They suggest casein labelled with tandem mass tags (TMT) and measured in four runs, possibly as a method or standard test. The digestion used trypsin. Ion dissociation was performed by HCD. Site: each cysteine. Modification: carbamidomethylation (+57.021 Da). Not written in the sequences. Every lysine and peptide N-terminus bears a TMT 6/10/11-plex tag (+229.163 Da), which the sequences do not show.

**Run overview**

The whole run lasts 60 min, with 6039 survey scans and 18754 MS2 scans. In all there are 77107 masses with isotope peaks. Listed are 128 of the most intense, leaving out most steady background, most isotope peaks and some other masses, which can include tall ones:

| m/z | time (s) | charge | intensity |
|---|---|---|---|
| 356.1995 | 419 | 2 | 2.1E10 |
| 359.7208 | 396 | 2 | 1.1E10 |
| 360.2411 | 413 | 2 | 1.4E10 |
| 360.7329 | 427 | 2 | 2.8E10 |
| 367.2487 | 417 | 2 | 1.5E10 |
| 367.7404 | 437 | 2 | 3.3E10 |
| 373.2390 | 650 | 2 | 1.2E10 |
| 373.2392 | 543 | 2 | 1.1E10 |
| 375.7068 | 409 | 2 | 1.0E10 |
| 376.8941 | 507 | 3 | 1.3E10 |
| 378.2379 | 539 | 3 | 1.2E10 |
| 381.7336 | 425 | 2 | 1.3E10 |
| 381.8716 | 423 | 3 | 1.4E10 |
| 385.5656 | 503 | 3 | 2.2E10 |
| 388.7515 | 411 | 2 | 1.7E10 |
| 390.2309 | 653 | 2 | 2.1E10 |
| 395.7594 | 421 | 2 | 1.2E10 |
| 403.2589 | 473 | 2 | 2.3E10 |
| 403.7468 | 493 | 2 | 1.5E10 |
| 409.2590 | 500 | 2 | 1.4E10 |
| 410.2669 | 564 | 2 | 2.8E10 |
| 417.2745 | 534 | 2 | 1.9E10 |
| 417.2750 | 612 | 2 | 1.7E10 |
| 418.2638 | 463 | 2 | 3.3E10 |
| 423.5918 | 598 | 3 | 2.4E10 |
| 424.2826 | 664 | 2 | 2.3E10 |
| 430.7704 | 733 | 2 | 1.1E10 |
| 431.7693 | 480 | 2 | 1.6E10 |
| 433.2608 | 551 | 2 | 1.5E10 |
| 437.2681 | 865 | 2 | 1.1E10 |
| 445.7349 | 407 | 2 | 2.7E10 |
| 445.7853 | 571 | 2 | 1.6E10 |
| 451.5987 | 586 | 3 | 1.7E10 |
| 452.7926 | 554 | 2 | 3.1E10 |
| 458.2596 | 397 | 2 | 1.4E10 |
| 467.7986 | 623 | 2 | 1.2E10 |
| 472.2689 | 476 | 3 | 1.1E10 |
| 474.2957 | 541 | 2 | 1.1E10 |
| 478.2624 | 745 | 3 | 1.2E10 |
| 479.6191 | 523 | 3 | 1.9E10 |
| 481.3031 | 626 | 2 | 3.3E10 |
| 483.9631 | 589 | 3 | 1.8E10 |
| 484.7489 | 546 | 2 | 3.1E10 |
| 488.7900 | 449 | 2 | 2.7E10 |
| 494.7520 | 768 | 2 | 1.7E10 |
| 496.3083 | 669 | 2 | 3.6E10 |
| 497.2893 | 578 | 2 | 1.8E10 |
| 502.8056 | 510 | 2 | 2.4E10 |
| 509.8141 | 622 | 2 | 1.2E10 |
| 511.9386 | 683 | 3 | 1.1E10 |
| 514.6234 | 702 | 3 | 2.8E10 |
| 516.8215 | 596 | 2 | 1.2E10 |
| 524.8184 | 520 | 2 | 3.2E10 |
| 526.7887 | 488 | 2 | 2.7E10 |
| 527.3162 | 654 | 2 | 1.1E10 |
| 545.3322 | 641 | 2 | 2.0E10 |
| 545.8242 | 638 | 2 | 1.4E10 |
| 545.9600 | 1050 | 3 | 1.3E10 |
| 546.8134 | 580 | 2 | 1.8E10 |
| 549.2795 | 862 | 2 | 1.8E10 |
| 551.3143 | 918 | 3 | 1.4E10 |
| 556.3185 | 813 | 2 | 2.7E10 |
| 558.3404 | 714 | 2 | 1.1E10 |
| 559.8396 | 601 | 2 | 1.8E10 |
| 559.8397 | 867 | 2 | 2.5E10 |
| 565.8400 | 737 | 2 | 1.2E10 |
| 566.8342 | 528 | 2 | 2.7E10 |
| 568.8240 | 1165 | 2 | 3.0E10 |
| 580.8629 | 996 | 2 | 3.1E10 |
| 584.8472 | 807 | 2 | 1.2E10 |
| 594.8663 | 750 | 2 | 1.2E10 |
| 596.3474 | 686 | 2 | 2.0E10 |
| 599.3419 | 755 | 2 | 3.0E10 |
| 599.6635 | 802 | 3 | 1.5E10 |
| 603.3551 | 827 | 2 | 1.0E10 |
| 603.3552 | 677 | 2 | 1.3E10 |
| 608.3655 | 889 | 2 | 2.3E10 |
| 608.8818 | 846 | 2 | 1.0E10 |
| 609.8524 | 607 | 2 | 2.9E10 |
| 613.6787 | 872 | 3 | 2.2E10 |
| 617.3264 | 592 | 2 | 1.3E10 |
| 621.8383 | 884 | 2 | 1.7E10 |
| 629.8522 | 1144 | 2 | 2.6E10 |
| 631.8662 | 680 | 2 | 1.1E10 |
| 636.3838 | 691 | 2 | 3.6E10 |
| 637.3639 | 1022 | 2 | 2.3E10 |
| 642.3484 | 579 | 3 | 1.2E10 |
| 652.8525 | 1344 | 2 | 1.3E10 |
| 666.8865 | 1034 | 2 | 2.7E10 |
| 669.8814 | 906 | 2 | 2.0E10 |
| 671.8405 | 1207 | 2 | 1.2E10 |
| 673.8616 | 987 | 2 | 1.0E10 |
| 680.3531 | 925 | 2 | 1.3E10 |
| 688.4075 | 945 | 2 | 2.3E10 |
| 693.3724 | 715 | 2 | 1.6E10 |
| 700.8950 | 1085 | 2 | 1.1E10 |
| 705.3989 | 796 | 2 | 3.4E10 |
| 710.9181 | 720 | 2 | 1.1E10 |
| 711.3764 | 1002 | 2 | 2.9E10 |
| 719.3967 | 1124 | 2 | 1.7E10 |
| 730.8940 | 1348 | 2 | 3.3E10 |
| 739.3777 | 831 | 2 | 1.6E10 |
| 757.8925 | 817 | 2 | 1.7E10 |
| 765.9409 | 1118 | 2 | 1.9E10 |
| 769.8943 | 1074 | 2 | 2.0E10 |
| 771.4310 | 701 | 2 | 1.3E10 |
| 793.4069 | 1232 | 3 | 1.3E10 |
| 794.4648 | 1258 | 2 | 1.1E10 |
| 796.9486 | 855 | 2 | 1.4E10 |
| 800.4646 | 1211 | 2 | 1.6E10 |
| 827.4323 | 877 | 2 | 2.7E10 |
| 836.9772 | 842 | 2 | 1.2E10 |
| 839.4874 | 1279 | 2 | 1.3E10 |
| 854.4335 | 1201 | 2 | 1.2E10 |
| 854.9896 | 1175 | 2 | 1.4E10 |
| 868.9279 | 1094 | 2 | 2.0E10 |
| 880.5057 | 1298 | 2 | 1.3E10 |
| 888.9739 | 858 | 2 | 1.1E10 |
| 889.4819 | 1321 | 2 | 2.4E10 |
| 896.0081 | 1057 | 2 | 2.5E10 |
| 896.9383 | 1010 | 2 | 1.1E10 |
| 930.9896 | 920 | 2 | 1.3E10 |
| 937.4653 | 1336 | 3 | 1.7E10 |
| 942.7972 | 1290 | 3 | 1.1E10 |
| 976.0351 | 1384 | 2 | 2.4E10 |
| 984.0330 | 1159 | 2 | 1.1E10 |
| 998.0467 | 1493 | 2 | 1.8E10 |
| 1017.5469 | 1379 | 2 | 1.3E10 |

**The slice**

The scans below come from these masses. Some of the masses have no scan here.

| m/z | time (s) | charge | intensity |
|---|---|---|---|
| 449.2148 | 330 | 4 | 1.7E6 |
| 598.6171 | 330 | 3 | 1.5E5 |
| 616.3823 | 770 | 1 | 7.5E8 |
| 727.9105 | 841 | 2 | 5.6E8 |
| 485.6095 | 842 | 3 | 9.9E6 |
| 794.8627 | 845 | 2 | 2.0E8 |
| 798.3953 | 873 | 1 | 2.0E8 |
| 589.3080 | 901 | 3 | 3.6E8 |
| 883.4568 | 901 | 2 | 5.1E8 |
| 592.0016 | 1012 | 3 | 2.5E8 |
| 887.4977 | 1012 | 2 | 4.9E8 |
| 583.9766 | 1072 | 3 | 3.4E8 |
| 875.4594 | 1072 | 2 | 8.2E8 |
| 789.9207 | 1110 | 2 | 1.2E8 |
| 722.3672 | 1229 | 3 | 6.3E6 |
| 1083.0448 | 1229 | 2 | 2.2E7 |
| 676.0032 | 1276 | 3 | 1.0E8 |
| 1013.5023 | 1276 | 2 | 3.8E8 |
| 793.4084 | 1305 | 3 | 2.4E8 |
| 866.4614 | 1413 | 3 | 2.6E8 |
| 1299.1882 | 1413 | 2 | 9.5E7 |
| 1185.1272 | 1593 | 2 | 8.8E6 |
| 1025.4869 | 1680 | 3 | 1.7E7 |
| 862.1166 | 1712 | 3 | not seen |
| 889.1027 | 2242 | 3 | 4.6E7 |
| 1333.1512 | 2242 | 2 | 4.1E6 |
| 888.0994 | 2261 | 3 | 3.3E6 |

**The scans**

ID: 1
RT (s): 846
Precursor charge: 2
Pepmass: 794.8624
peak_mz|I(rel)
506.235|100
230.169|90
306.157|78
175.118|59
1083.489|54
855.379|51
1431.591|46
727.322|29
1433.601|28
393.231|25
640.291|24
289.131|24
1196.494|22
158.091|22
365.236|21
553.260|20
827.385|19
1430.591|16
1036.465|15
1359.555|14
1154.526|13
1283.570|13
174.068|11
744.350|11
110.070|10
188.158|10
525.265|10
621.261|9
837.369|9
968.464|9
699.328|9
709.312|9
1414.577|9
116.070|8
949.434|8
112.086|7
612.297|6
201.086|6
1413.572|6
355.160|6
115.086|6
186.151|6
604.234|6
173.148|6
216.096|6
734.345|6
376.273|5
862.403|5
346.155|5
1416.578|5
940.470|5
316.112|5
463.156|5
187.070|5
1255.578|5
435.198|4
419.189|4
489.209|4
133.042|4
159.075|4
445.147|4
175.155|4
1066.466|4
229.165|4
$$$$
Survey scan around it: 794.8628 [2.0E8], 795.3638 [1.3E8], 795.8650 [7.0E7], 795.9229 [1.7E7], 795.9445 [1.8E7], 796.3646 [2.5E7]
Sequence: YCSSQIDAEMR
Certainty: 0.99
Could also be: none found
Annotated peaks:
112.086  immonium R-NH3
133.042  immonium C(cam)
158.091  y1-NH3
159.075  int DA-CO
175.118  y1
187.070  int DA
201.086  int AE
216.096  int SQ
230.169  cleaved tag
289.131  y2-NH3
306.157  y2
316.112  int DAE
365.236  a1
393.231  b1
435.198  y3
463.156  int CSSQ
489.209  y4-NH3
506.235  y4
525.265  a2
553.260  b2
604.234  y5-NH3
612.297  a3
621.261  y5
640.291  b3
699.328  a4
709.312  b4-H2O
727.322  b4
734.345  y6
827.385  a5
837.369  b5-H2O
855.379  b5
862.403  y7
940.470  a6
949.434  y8
968.464  b6
1036.465  y9
1066.466  b7-NH3
1083.489  b7
1154.526  b8
1196.494  y10
1255.578  a9
1283.570  b9

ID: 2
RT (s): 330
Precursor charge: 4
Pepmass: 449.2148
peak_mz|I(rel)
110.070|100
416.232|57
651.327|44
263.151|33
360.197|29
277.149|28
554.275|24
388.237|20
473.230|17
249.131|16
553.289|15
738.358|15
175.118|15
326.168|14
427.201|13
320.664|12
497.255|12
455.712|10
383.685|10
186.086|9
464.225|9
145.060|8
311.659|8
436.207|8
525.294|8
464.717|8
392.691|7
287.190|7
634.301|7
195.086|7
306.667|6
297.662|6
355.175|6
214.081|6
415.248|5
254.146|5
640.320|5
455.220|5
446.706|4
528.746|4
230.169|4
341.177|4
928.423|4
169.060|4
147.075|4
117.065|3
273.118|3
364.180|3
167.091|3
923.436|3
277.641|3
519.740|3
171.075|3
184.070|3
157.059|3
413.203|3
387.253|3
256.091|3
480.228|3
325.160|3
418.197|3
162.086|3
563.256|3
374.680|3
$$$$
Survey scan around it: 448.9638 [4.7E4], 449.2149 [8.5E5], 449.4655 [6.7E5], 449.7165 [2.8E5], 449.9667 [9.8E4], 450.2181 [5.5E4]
Sequence: GQ(+0.98)HSSGSGQSPGHGQR
Certainty: 0.98
Could also be: none found
Annotated peaks:
110.070  immonium H
117.065  int SG-CO
145.060  int SG
167.091  int GH-CO
175.118  y1
186.086  int GQ
195.086  int GH
230.169  cleaved tag
249.131  y4++
273.118  int SGQ
277.149  b3++
277.641  y5++
287.190  b1
311.659  b4-H2O++
320.664  b4++
326.168  y6++
355.175  b5-H2O++
360.197  y3
364.180  b5++
383.685  b6-H2O++
388.237  a2
392.691  b6++
416.232  b2
427.201  b7-H2O++
436.207  b7++
455.712  b8-H2O++
464.717  b8++
480.228  y4-NH3
497.255  y4
519.740  b9-H2O++
525.294  a3
528.746  b9++
553.289  b3
554.275  y5
563.256  b10-H2O++
634.301  y6-NH3
640.320  b4
651.327  y6
738.358  y7
923.436  y9
928.423  b8

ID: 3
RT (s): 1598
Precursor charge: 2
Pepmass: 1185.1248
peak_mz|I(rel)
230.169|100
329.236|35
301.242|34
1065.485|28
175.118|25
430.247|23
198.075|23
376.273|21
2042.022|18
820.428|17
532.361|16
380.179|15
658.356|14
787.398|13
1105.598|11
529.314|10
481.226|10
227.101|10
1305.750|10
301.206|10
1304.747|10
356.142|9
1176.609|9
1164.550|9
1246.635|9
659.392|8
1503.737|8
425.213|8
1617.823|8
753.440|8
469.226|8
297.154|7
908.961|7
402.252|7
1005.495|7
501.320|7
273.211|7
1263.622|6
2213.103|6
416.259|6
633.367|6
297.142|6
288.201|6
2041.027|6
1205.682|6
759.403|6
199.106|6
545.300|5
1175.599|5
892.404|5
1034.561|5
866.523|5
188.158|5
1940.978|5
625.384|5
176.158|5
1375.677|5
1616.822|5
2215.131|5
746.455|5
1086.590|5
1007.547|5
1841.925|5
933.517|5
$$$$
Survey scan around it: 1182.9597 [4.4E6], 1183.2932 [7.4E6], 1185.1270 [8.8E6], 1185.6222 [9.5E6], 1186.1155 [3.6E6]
Sequence: VPAQQLQEAGILSMEELQR
Certainty: 0.99
Could also be: none found
Annotated peaks:
175.118  y1
230.169  cleaved tag
297.154  int PAQ
301.242  a1
329.236  b1
416.259  y3
425.213  int PAQQ
545.300  y4
625.384  b4
753.440  b5
866.523  b6
892.404  y7
1005.495  y8
1175.599  y10
1176.609  prec-NH3++
1246.635  y11
1375.677  y12
1503.737  y13
1616.822  y14
1617.823  y14 isotope
2041.027  y18
Probably mixed in: AEVEEYDVVVSTVSPTFIR, charge 2, m/z 1185.12; its peaks: y2 288.201, b2 430.247, b3 529.314, y5 633.367, b4 658.356, b5 787.398, y9 1007.547, b7 1065.485, b8 1164.550, y11 1205.682, b9 1263.622, y12 1304.747

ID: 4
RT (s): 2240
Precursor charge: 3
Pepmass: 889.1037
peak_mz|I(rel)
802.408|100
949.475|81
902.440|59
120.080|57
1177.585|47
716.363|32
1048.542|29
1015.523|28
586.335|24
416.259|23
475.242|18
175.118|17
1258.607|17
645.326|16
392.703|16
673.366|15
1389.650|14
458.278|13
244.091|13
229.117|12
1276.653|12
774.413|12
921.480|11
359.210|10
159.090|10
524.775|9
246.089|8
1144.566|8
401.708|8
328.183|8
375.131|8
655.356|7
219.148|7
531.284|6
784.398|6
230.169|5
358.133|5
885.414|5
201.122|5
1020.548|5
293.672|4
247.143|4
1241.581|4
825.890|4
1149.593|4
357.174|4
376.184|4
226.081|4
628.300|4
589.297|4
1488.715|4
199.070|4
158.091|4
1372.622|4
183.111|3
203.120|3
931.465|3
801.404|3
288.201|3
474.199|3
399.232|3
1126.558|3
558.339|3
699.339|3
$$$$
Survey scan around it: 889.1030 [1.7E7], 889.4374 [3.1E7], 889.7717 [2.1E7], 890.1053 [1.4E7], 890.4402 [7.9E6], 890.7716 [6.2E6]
Sequence: EVQSEFVEVMNEIWANDQIR
Certainty: 0.99
Could also be: none found
Annotated peaks:
120.080  immonium F
158.091  y1-NH3
159.090  immonium W
175.118  y1
201.122  int VE-CO
219.148  int FV-CO
226.081  int NE-H2O
229.117  int VE
230.169  cleaved tag
244.091  int NE
246.089  int MN
247.143  int FV
288.201  y2
328.183  int VEV
357.174  int NEI
358.133  int NDQ
359.210  b1
375.131  int MNE
376.184  int EFV
399.232  y3-NH3
416.259  y3
458.278  b2
474.199  int EVMN
531.284  y4
558.339  a3
586.335  b3
628.300  y5-NH3
645.326  y5
655.356  b4-H2O
673.366  b4
699.339  y6-NH3
716.363  y6
774.413  a5
784.398  b5-H2O
802.408  b5
885.414  y7-NH3
902.440  y7
921.480  a6
931.465  b6-H2O
949.475  b6
1015.523  y8
1020.548  a7
1048.542  b7
1126.558  y9-H2O
1144.566  y9
1149.593  a8
1177.585  b8
1241.581  y10-NH3
1258.607  y10
1276.653  b9
1372.622  y11-NH3
1389.650  y11
1488.715  y12

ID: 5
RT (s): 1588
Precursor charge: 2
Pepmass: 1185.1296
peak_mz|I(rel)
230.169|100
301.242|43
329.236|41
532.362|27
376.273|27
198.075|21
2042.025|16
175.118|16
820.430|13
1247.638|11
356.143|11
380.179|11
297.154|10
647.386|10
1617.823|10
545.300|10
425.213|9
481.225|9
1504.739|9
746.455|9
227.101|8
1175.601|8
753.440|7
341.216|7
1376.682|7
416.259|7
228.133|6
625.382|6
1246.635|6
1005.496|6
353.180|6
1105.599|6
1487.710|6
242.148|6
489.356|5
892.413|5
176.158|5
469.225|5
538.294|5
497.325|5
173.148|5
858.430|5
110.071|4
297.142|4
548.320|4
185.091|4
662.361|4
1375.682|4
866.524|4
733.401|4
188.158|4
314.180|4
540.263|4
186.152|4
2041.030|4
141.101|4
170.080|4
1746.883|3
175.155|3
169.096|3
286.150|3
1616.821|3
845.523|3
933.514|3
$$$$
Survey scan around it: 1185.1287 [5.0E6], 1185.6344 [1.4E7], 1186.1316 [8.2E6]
The same precursor as scan 3 and at about the same time. Shared peaks include that scan's y4, y7, y8, y10, y11, y12, y14 and y18.
Sequence: VPAQQLQEAGILSMEELQR
Certainty: 0.99
Could also be: none found
Annotated peaks:
175.118  y1
230.169  cleaved tag
242.148  int AGI
286.150  y2-NH3
297.154  int PAQ
301.242  a1
329.236  b1
416.259  y3
425.213  int PAQQ
497.325  b3
538.294  int PAQQL
545.300  y4
625.382  b4
753.440  b5
866.524  b6
892.413  y7
1005.496  y8
1175.601  y10
1246.635  y11
1375.682  y12
1616.821  y14
2041.030  y18

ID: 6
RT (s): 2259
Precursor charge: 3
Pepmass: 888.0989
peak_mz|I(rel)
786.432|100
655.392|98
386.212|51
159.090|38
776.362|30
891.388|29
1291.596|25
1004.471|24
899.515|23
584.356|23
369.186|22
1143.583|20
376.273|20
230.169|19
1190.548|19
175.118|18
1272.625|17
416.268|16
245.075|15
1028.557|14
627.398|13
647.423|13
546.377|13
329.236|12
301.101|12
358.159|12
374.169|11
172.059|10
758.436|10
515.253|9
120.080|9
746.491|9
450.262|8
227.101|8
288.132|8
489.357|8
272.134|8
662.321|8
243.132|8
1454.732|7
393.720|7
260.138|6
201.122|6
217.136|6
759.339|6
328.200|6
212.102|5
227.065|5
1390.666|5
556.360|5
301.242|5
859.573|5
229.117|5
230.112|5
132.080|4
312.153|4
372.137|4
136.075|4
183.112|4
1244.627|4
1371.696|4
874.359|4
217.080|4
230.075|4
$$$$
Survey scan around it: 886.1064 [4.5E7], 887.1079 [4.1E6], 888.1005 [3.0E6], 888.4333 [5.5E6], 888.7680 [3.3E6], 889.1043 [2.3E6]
Sequence: VSPAAMLEDEVTWLDNFEPNR
Certainty: 0.99
Could also be: none found
Annotated peaks:
120.080  immonium F
159.090  immonium W
175.118  y1
183.112  int VT-H2O
201.122  int VT
212.102  int PN
217.080  int ED-CO
227.065  int ED-H2O
227.101  int EP
229.117  int EV
230.075  int DN
230.169  cleaved tag
243.132  int LE
245.075  int ED
260.138  int TW-CO
272.134  y2-NH3
288.132  int TW
301.242  a1
329.236  b1
358.159  int LED
369.186  y3-NH3
374.169  int MLE
386.212  y3
416.268  b2
515.253  y4
556.360  a4
584.356  b4
627.398  a5
655.392  b5
662.321  y5
758.436  a6
759.339  y6-NH3
776.362  y6
786.432  b6
874.359  y7-NH3
891.388  y7
899.515  b7
1004.471  y8
1028.557  b8
1143.583  b9
1190.548  y9
1244.627  a10
1272.625  b10
1291.596  y10
1371.696  b11
1390.666  y11
1454.732  b12-H2O

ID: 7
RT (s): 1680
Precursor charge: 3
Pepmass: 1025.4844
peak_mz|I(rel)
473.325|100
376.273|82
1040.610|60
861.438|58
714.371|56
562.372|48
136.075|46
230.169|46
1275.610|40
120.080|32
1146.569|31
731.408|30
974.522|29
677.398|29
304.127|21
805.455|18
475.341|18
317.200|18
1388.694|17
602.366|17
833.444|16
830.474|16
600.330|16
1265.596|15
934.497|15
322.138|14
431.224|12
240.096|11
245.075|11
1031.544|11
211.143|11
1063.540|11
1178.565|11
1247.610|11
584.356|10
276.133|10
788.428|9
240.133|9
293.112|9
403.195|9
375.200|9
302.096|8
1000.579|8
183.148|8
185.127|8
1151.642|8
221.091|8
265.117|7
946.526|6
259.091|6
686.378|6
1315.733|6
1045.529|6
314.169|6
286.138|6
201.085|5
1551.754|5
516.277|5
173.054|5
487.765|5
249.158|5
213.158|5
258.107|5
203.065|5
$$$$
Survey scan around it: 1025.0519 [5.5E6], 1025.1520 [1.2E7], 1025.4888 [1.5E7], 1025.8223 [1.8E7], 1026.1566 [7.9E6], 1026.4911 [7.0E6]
Sequence: none found

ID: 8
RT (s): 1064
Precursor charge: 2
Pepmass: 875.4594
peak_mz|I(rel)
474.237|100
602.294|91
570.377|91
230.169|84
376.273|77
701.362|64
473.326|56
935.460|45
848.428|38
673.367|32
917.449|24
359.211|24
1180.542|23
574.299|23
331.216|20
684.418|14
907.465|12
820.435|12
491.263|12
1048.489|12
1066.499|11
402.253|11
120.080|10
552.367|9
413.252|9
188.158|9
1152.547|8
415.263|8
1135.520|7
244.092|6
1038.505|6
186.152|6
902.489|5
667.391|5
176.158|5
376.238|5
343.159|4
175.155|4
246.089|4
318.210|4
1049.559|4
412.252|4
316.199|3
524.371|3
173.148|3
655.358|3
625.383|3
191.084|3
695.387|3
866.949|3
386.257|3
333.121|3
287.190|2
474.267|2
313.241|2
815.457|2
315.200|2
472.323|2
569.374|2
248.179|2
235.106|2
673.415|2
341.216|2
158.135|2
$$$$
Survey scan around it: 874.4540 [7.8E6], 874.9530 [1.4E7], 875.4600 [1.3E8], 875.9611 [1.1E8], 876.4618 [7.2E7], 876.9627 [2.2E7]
Sequence: EDQVFSMNPPK
Certainty: 0.99
Could also be: none found
Annotated peaks:
120.080  immonium F
230.169  cleaved tag
235.106  int FS
244.092  int DQ
246.089  int MN
331.216  a1
333.121  int SMN
343.159  int DQV
359.211  b1
376.273  y1
473.326  y2
474.237  b2
552.367  y3-H2O
570.377  y3
574.299  a3
602.294  b3
667.391  y4-NH3
673.367  a4
684.418  y4
701.362  b4
815.457  y5
820.435  a5
848.428  b5
866.949  prec-NH3++
902.489  y6
907.465  a6
917.449  b6-H2O
935.460  b6
1038.505  a7
1048.489  b7-H2O
1049.559  y7
1066.499  b7
1152.547  a8
1180.542  b8

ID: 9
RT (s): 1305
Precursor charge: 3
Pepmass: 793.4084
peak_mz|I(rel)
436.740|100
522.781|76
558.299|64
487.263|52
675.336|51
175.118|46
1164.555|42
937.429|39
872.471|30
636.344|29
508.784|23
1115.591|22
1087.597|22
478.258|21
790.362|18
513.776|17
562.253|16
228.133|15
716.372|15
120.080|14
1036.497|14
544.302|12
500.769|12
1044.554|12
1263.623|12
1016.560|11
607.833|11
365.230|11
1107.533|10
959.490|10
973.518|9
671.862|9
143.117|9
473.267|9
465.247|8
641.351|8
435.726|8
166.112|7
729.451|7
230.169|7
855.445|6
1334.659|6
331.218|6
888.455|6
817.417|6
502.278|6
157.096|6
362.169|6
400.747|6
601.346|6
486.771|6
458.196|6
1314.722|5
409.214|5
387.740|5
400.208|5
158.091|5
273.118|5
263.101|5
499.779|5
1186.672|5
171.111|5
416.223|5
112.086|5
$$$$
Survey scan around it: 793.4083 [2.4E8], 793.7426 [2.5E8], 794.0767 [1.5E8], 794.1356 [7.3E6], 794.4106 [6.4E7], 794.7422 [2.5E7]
Sequence: RGTGGVDTAAVGAVFDISNADR
Certainty: 0.99
Could also be: none found
Annotated peaks:
112.086  immonium R-NH3
120.080  immonium F
143.117  int AV-CO
157.096  int GV
158.091  y1-NH3
171.111  int AV
175.118  y1
228.133  int AVG
230.169  cleaved tag
263.101  int FD
273.118  y2-NH3
362.169  int VFD
436.740  b7++
458.196  y4-NH3
478.258  b8-H2O++
487.263  b8++
513.776  b9-H2O++
522.781  b9++
558.299  b10++
562.253  y5
607.833  b11++
636.344  b12++
641.351  b5-NH3
671.862  b13++
675.336  y6
790.362  y7
855.445  b7-NH3
872.471  b7
937.429  y8
973.518  b8
1016.560  a9
1036.497  y9
1044.554  b9
1087.597  a10
1107.533  y10
1115.591  b10
1164.555  y11
1263.623  y12
1334.659  y13

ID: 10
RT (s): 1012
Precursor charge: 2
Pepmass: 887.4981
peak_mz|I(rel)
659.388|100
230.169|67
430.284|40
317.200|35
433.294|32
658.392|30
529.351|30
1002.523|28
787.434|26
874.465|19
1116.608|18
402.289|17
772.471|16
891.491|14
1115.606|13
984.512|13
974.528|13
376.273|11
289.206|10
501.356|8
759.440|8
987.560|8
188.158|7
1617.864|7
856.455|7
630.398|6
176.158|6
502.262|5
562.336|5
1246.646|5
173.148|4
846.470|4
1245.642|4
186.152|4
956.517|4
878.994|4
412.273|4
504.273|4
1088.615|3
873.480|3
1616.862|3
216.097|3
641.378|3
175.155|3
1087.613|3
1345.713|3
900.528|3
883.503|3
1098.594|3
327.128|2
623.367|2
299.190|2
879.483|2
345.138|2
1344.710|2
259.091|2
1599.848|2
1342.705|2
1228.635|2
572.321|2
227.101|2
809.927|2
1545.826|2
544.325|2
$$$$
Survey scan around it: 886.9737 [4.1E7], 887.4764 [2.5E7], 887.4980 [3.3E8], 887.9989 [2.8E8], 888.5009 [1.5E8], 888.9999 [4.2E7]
Sequence: SLVEESQLPEGK
Certainty: 0.99
Could also be: none found
Annotated peaks:
216.097  int SQ
227.101  int PE
230.169  cleaved tag
259.091  int EE
289.206  a1
317.200  b1
327.128  int ESQ-H2O
345.138  int ESQ
376.273  y1
402.289  a2
412.273  b2-H2O
430.284  b2
433.294  y2
501.356  a3
529.351  b3
544.325  y3-H2O
562.336  y3
630.398  a4
641.378  y4-H2O
658.392  b4
659.388  y4
759.440  a5
772.471  y5
787.434  b5
846.470  a6
856.455  b6-H2O
874.465  b6
883.503  y6-NH3
900.528  y6
974.528  a7
984.512  b7-H2O
987.560  y7
1002.523  b7
1087.613  a8
1088.615  a8 isotope
1115.606  b8
1116.608  y8
1245.642  y9
1246.646  y9 isotope
1344.710  y10
1345.713  y10 isotope

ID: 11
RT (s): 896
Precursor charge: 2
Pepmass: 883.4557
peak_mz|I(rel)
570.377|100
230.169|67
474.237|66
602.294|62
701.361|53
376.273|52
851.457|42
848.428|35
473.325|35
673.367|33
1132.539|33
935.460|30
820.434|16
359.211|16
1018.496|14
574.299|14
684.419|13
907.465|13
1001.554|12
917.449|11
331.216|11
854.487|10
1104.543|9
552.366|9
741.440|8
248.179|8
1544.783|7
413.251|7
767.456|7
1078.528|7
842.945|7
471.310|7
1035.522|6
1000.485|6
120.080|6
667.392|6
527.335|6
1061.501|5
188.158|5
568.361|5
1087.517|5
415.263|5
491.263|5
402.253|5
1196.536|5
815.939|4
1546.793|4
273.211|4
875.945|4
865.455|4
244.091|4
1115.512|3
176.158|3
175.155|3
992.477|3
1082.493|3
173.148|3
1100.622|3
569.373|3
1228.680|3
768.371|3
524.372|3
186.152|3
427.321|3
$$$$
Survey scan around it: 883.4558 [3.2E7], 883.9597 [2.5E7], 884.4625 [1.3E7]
Against scan 8, this peptide measures about 15.99 Da heavier. Recurring here: scan 8's b3, b4, b5, b6, y1, y2, y3 and y4. Moved by the same mass: that scan's b7 to 1082.493, b8 to 1196.536.
Sequence: EDQVFSM(+15.99)NPPK
Certainty: 0.99
Could also be: none found
Annotated peaks:
120.080  immonium F
230.169  cleaved tag
244.091  int DQ
331.216  a1
359.211  b1
376.273  y1
473.325  y2
474.237  b2
552.366  y3-H2O
570.377  y3
574.299  a3
602.294  b3
667.392  y4-NH3
673.367  a4
684.419  y4
701.361  b4
767.456  y5-CH4SO
820.434  a5
848.428  b5
851.457  prec-CH4SO++
854.487  y6-CH4SO
907.465  a6
917.449  b6-H2O
935.460  b6
1001.554  y7-CH4SO
1018.496  b7-CH4SO
1082.493  b7
1100.622  y8-CH4SO
1132.539  b8-CH4SO
1196.536  b8
1228.680  y9-CH4SO

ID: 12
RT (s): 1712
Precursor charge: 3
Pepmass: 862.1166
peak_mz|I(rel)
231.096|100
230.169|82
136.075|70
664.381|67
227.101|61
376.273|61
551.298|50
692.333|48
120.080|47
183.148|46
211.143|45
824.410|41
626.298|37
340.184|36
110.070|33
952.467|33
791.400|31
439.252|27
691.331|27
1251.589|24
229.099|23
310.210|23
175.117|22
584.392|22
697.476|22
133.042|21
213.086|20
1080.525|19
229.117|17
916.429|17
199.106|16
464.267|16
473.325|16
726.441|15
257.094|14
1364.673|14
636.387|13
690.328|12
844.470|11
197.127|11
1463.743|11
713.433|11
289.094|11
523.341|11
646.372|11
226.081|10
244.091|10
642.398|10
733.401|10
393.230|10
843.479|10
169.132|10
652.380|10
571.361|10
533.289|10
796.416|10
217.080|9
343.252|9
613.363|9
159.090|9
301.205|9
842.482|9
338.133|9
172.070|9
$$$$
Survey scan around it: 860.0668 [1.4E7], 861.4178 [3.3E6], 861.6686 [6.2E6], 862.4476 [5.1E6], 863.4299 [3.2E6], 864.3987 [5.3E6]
Sequence: YASICQQNGIVPIVEPEILPD
Certainty: 0.99
Could also be: none found
Annotated peaks:
133.042  immonium C(cam)
136.075  immonium Y
213.086  y2-H2O
230.169  cleaved tag
231.096  y2
310.210  int IVP
340.184  int PEI
393.230  b1
439.252  y4-H2O
464.267  b2
533.289  b3-H2O
551.298  b3
636.387  a4
646.372  b4-H2O
664.381  b4
796.416  a5
824.410  b5
952.467  b6
1080.525  b7
1251.589  b9
1364.673  b10
1463.743  b11

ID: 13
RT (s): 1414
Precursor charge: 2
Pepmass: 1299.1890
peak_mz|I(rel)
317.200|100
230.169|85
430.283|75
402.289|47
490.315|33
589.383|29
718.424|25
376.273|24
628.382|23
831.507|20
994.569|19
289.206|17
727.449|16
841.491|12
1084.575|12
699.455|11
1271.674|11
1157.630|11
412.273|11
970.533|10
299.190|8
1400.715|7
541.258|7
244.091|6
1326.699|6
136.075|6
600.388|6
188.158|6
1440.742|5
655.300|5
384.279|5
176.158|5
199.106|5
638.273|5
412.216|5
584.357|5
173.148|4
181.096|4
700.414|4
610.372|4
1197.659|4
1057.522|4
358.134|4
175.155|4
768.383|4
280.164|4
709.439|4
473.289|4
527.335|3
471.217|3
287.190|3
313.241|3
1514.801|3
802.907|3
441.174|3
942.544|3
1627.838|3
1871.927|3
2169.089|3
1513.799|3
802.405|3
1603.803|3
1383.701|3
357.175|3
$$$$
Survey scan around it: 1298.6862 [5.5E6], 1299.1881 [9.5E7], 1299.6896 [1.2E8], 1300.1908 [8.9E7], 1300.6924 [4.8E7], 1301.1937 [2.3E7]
Sequence: SIPTVNENLENYYLEVNK
Certainty: 0.99
Could also be: none found
Annotated peaks:
136.075  immonium Y
181.096  int PT-H2O
199.106  int PT
230.169  cleaved tag
244.091  int NE
289.206  a1
317.200  b1
357.175  int ENL
358.134  int NEN
376.273  y1
402.289  a2
412.216  int PTVN
412.273  b2-H2O
430.283  b2
441.174  int NYY
471.217  int NENL
473.289  y2-NH3
490.315  y2
527.335  b3
541.258  int PTVNE
589.383  y3
600.388  a4
610.372  b4-H2O
628.382  b4
655.300  int PTVNEN
699.455  a5
700.414  y4-H2O
709.439  b5-H2O
718.424  y4
727.449  b5
831.507  y5
841.491  b6
942.544  a7
970.533  b7
994.569  y6
1084.575  b8
1157.630  y7
1197.659  b9
1271.674  y8
1326.699  b10
1383.701  y9-NH3
1400.715  y9
1440.742  b11
1513.799  y10
1514.801  y10 isotope
1603.803  b12
1627.838  y11

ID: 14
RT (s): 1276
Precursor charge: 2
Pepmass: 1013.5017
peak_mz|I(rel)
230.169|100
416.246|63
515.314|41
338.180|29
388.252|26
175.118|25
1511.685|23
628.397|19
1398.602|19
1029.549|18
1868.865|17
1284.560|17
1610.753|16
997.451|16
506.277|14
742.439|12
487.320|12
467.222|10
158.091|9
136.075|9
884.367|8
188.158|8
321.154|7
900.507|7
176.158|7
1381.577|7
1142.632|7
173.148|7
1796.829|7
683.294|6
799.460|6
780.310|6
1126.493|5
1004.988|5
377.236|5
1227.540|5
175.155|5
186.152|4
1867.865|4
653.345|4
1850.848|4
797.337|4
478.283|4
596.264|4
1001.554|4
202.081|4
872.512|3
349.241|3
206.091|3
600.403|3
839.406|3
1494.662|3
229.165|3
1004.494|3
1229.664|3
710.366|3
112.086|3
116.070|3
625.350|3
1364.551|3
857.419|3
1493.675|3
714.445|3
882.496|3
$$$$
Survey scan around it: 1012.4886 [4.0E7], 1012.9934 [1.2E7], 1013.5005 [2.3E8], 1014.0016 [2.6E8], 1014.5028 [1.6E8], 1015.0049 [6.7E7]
Sequence: WVLNGTELSNSEEYR
Certainty: 0.99
Could also be: none found
Annotated peaks:
112.086  immonium R-NH3
136.075  immonium Y
158.091  y1-NH3
175.118  y1
202.081  int SN
230.169  cleaved tag
321.154  y2-NH3
338.180  y2
388.252  a1
416.246  b1
467.222  y3
487.320  a2
515.314  b2
596.264  y4
600.403  a3
628.397  b3
683.294  y5
714.445  a4
742.439  b4
780.310  y6-NH3
797.337  y6
799.460  b5
872.512  a6
882.496  b6-H2O
884.367  y7
900.507  b6
997.451  y8
1001.554  a7
1004.494  prec-H2O++
1004.988  prec-NH3++
1029.549  b7
1126.493  y9
1142.632  b8
1227.540  y10
1229.664  b9
1284.560  y11
1381.577  y12-NH3
1398.602  y12
1493.675  y13-H2O
1494.662  y13-NH3
1511.685  y13
1610.753  y14

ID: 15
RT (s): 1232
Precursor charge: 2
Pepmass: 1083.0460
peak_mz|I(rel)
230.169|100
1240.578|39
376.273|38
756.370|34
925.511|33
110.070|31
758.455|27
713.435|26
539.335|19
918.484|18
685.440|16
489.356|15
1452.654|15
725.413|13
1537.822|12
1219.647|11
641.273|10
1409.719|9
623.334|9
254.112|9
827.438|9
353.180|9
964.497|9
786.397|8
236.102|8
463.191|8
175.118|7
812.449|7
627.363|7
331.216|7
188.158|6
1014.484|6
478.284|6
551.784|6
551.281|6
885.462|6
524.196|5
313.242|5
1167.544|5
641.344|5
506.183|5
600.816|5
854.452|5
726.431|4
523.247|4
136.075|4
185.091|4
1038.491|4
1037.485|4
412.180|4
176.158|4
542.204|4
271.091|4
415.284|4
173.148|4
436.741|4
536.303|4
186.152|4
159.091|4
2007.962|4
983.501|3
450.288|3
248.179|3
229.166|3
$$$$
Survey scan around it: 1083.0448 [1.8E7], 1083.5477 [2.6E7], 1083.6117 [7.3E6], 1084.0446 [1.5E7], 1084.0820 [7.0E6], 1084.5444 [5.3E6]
Sequence: TFYDPGEQIVYSCK
Certainty: 0.99
Could also be: none found
Annotated peaks:
136.075  immonium Y
230.169  cleaved tag
331.216  b1
376.273  y1
450.288  a2
478.284  b2
536.303  y2
623.334  y3
641.344  b3
756.370  b4
786.397  y4
885.462  y5
1167.544  b8
1409.719  y10

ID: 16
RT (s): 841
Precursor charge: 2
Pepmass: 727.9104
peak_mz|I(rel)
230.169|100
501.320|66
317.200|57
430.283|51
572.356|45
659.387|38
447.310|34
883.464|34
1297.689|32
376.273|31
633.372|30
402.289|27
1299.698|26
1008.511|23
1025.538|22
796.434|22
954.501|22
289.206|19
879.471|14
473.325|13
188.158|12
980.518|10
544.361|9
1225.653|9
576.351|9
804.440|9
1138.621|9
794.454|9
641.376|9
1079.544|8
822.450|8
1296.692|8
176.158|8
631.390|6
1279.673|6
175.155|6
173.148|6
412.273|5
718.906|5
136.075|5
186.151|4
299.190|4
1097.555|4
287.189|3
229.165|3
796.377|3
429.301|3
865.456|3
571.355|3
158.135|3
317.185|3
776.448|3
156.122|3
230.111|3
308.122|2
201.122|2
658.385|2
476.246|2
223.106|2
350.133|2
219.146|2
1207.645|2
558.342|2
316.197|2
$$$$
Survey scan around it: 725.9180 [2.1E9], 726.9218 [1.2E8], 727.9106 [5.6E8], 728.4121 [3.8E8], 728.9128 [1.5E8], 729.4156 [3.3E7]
Sequence: SLAASYGEAK
Certainty: 0.99
Could also be: none found
Annotated peaks:
136.075  immonium Y
230.111  int AAS
230.169  cleaved tag
289.206  a1
308.122  int SYG
317.200  b1
350.133  int YGE
376.273  y1
402.289  a2
412.273  b2-H2O
429.301  y2-H2O
430.283  b2
447.310  y2
473.325  a3
501.320  b3
544.361  a4
558.342  y3-H2O
572.356  b4
576.351  y3
631.390  a5
633.372  y4
641.376  b5-H2O
659.387  b5
718.906  prec-H2O++
794.454  a6
796.434  y5
804.440  b6-H2O
822.450  b6
865.456  y6-H2O
879.471  b7
883.464  y6
954.501  y7
980.518  a8
1008.511  b8
1025.538  y8
1079.544  b9
1138.621  y9

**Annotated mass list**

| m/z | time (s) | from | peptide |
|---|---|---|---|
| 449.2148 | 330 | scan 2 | GQ(+0.98)HSSGSGQSPGHGQR |
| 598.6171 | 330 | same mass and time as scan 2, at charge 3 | GQ(+0.98)HSSGSGQSPGHGQR |
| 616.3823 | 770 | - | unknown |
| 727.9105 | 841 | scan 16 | SLAASYGEAK |
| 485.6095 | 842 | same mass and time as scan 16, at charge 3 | SLAASYGEAK |
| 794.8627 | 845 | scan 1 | YCSSQIDAEMR |
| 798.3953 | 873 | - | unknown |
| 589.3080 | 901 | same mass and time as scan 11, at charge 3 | EDQVFSM(+15.99)NPPK |
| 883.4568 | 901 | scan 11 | EDQVFSM(+15.99)NPPK |
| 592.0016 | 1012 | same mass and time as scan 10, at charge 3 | SLVEESQLPEGK |
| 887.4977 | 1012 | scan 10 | SLVEESQLPEGK |
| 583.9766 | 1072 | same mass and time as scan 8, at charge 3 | EDQVFSMNPPK |
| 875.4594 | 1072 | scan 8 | EDQVFSMNPPK |
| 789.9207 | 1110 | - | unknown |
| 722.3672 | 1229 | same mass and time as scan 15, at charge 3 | TFYDPGEQIVYSCK |
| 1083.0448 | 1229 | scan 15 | TFYDPGEQIVYSCK |
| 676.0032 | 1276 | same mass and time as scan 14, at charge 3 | WVLNGTELSNSEEYR |
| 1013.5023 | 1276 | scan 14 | WVLNGTELSNSEEYR |
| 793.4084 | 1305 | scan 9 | RGTGGVDTAAVGAVFDISNADR |
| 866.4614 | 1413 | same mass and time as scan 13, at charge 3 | SIPTVNENLENYYLEVNK |
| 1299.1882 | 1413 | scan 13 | SIPTVNENLENYYLEVNK |
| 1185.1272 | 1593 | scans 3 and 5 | VPAQQLQEAGILSMEELQR |
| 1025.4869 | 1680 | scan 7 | unknown |
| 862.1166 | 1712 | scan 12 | YASICQQNGIVPIVEPEILPD |
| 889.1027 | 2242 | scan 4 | EVQSEFVEVMNEIWANDQIR |
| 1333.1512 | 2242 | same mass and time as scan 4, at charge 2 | EVQSEFVEVMNEIWANDQIR |
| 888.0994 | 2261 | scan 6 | VSPAAMLEDEVTWLDNFEPNR |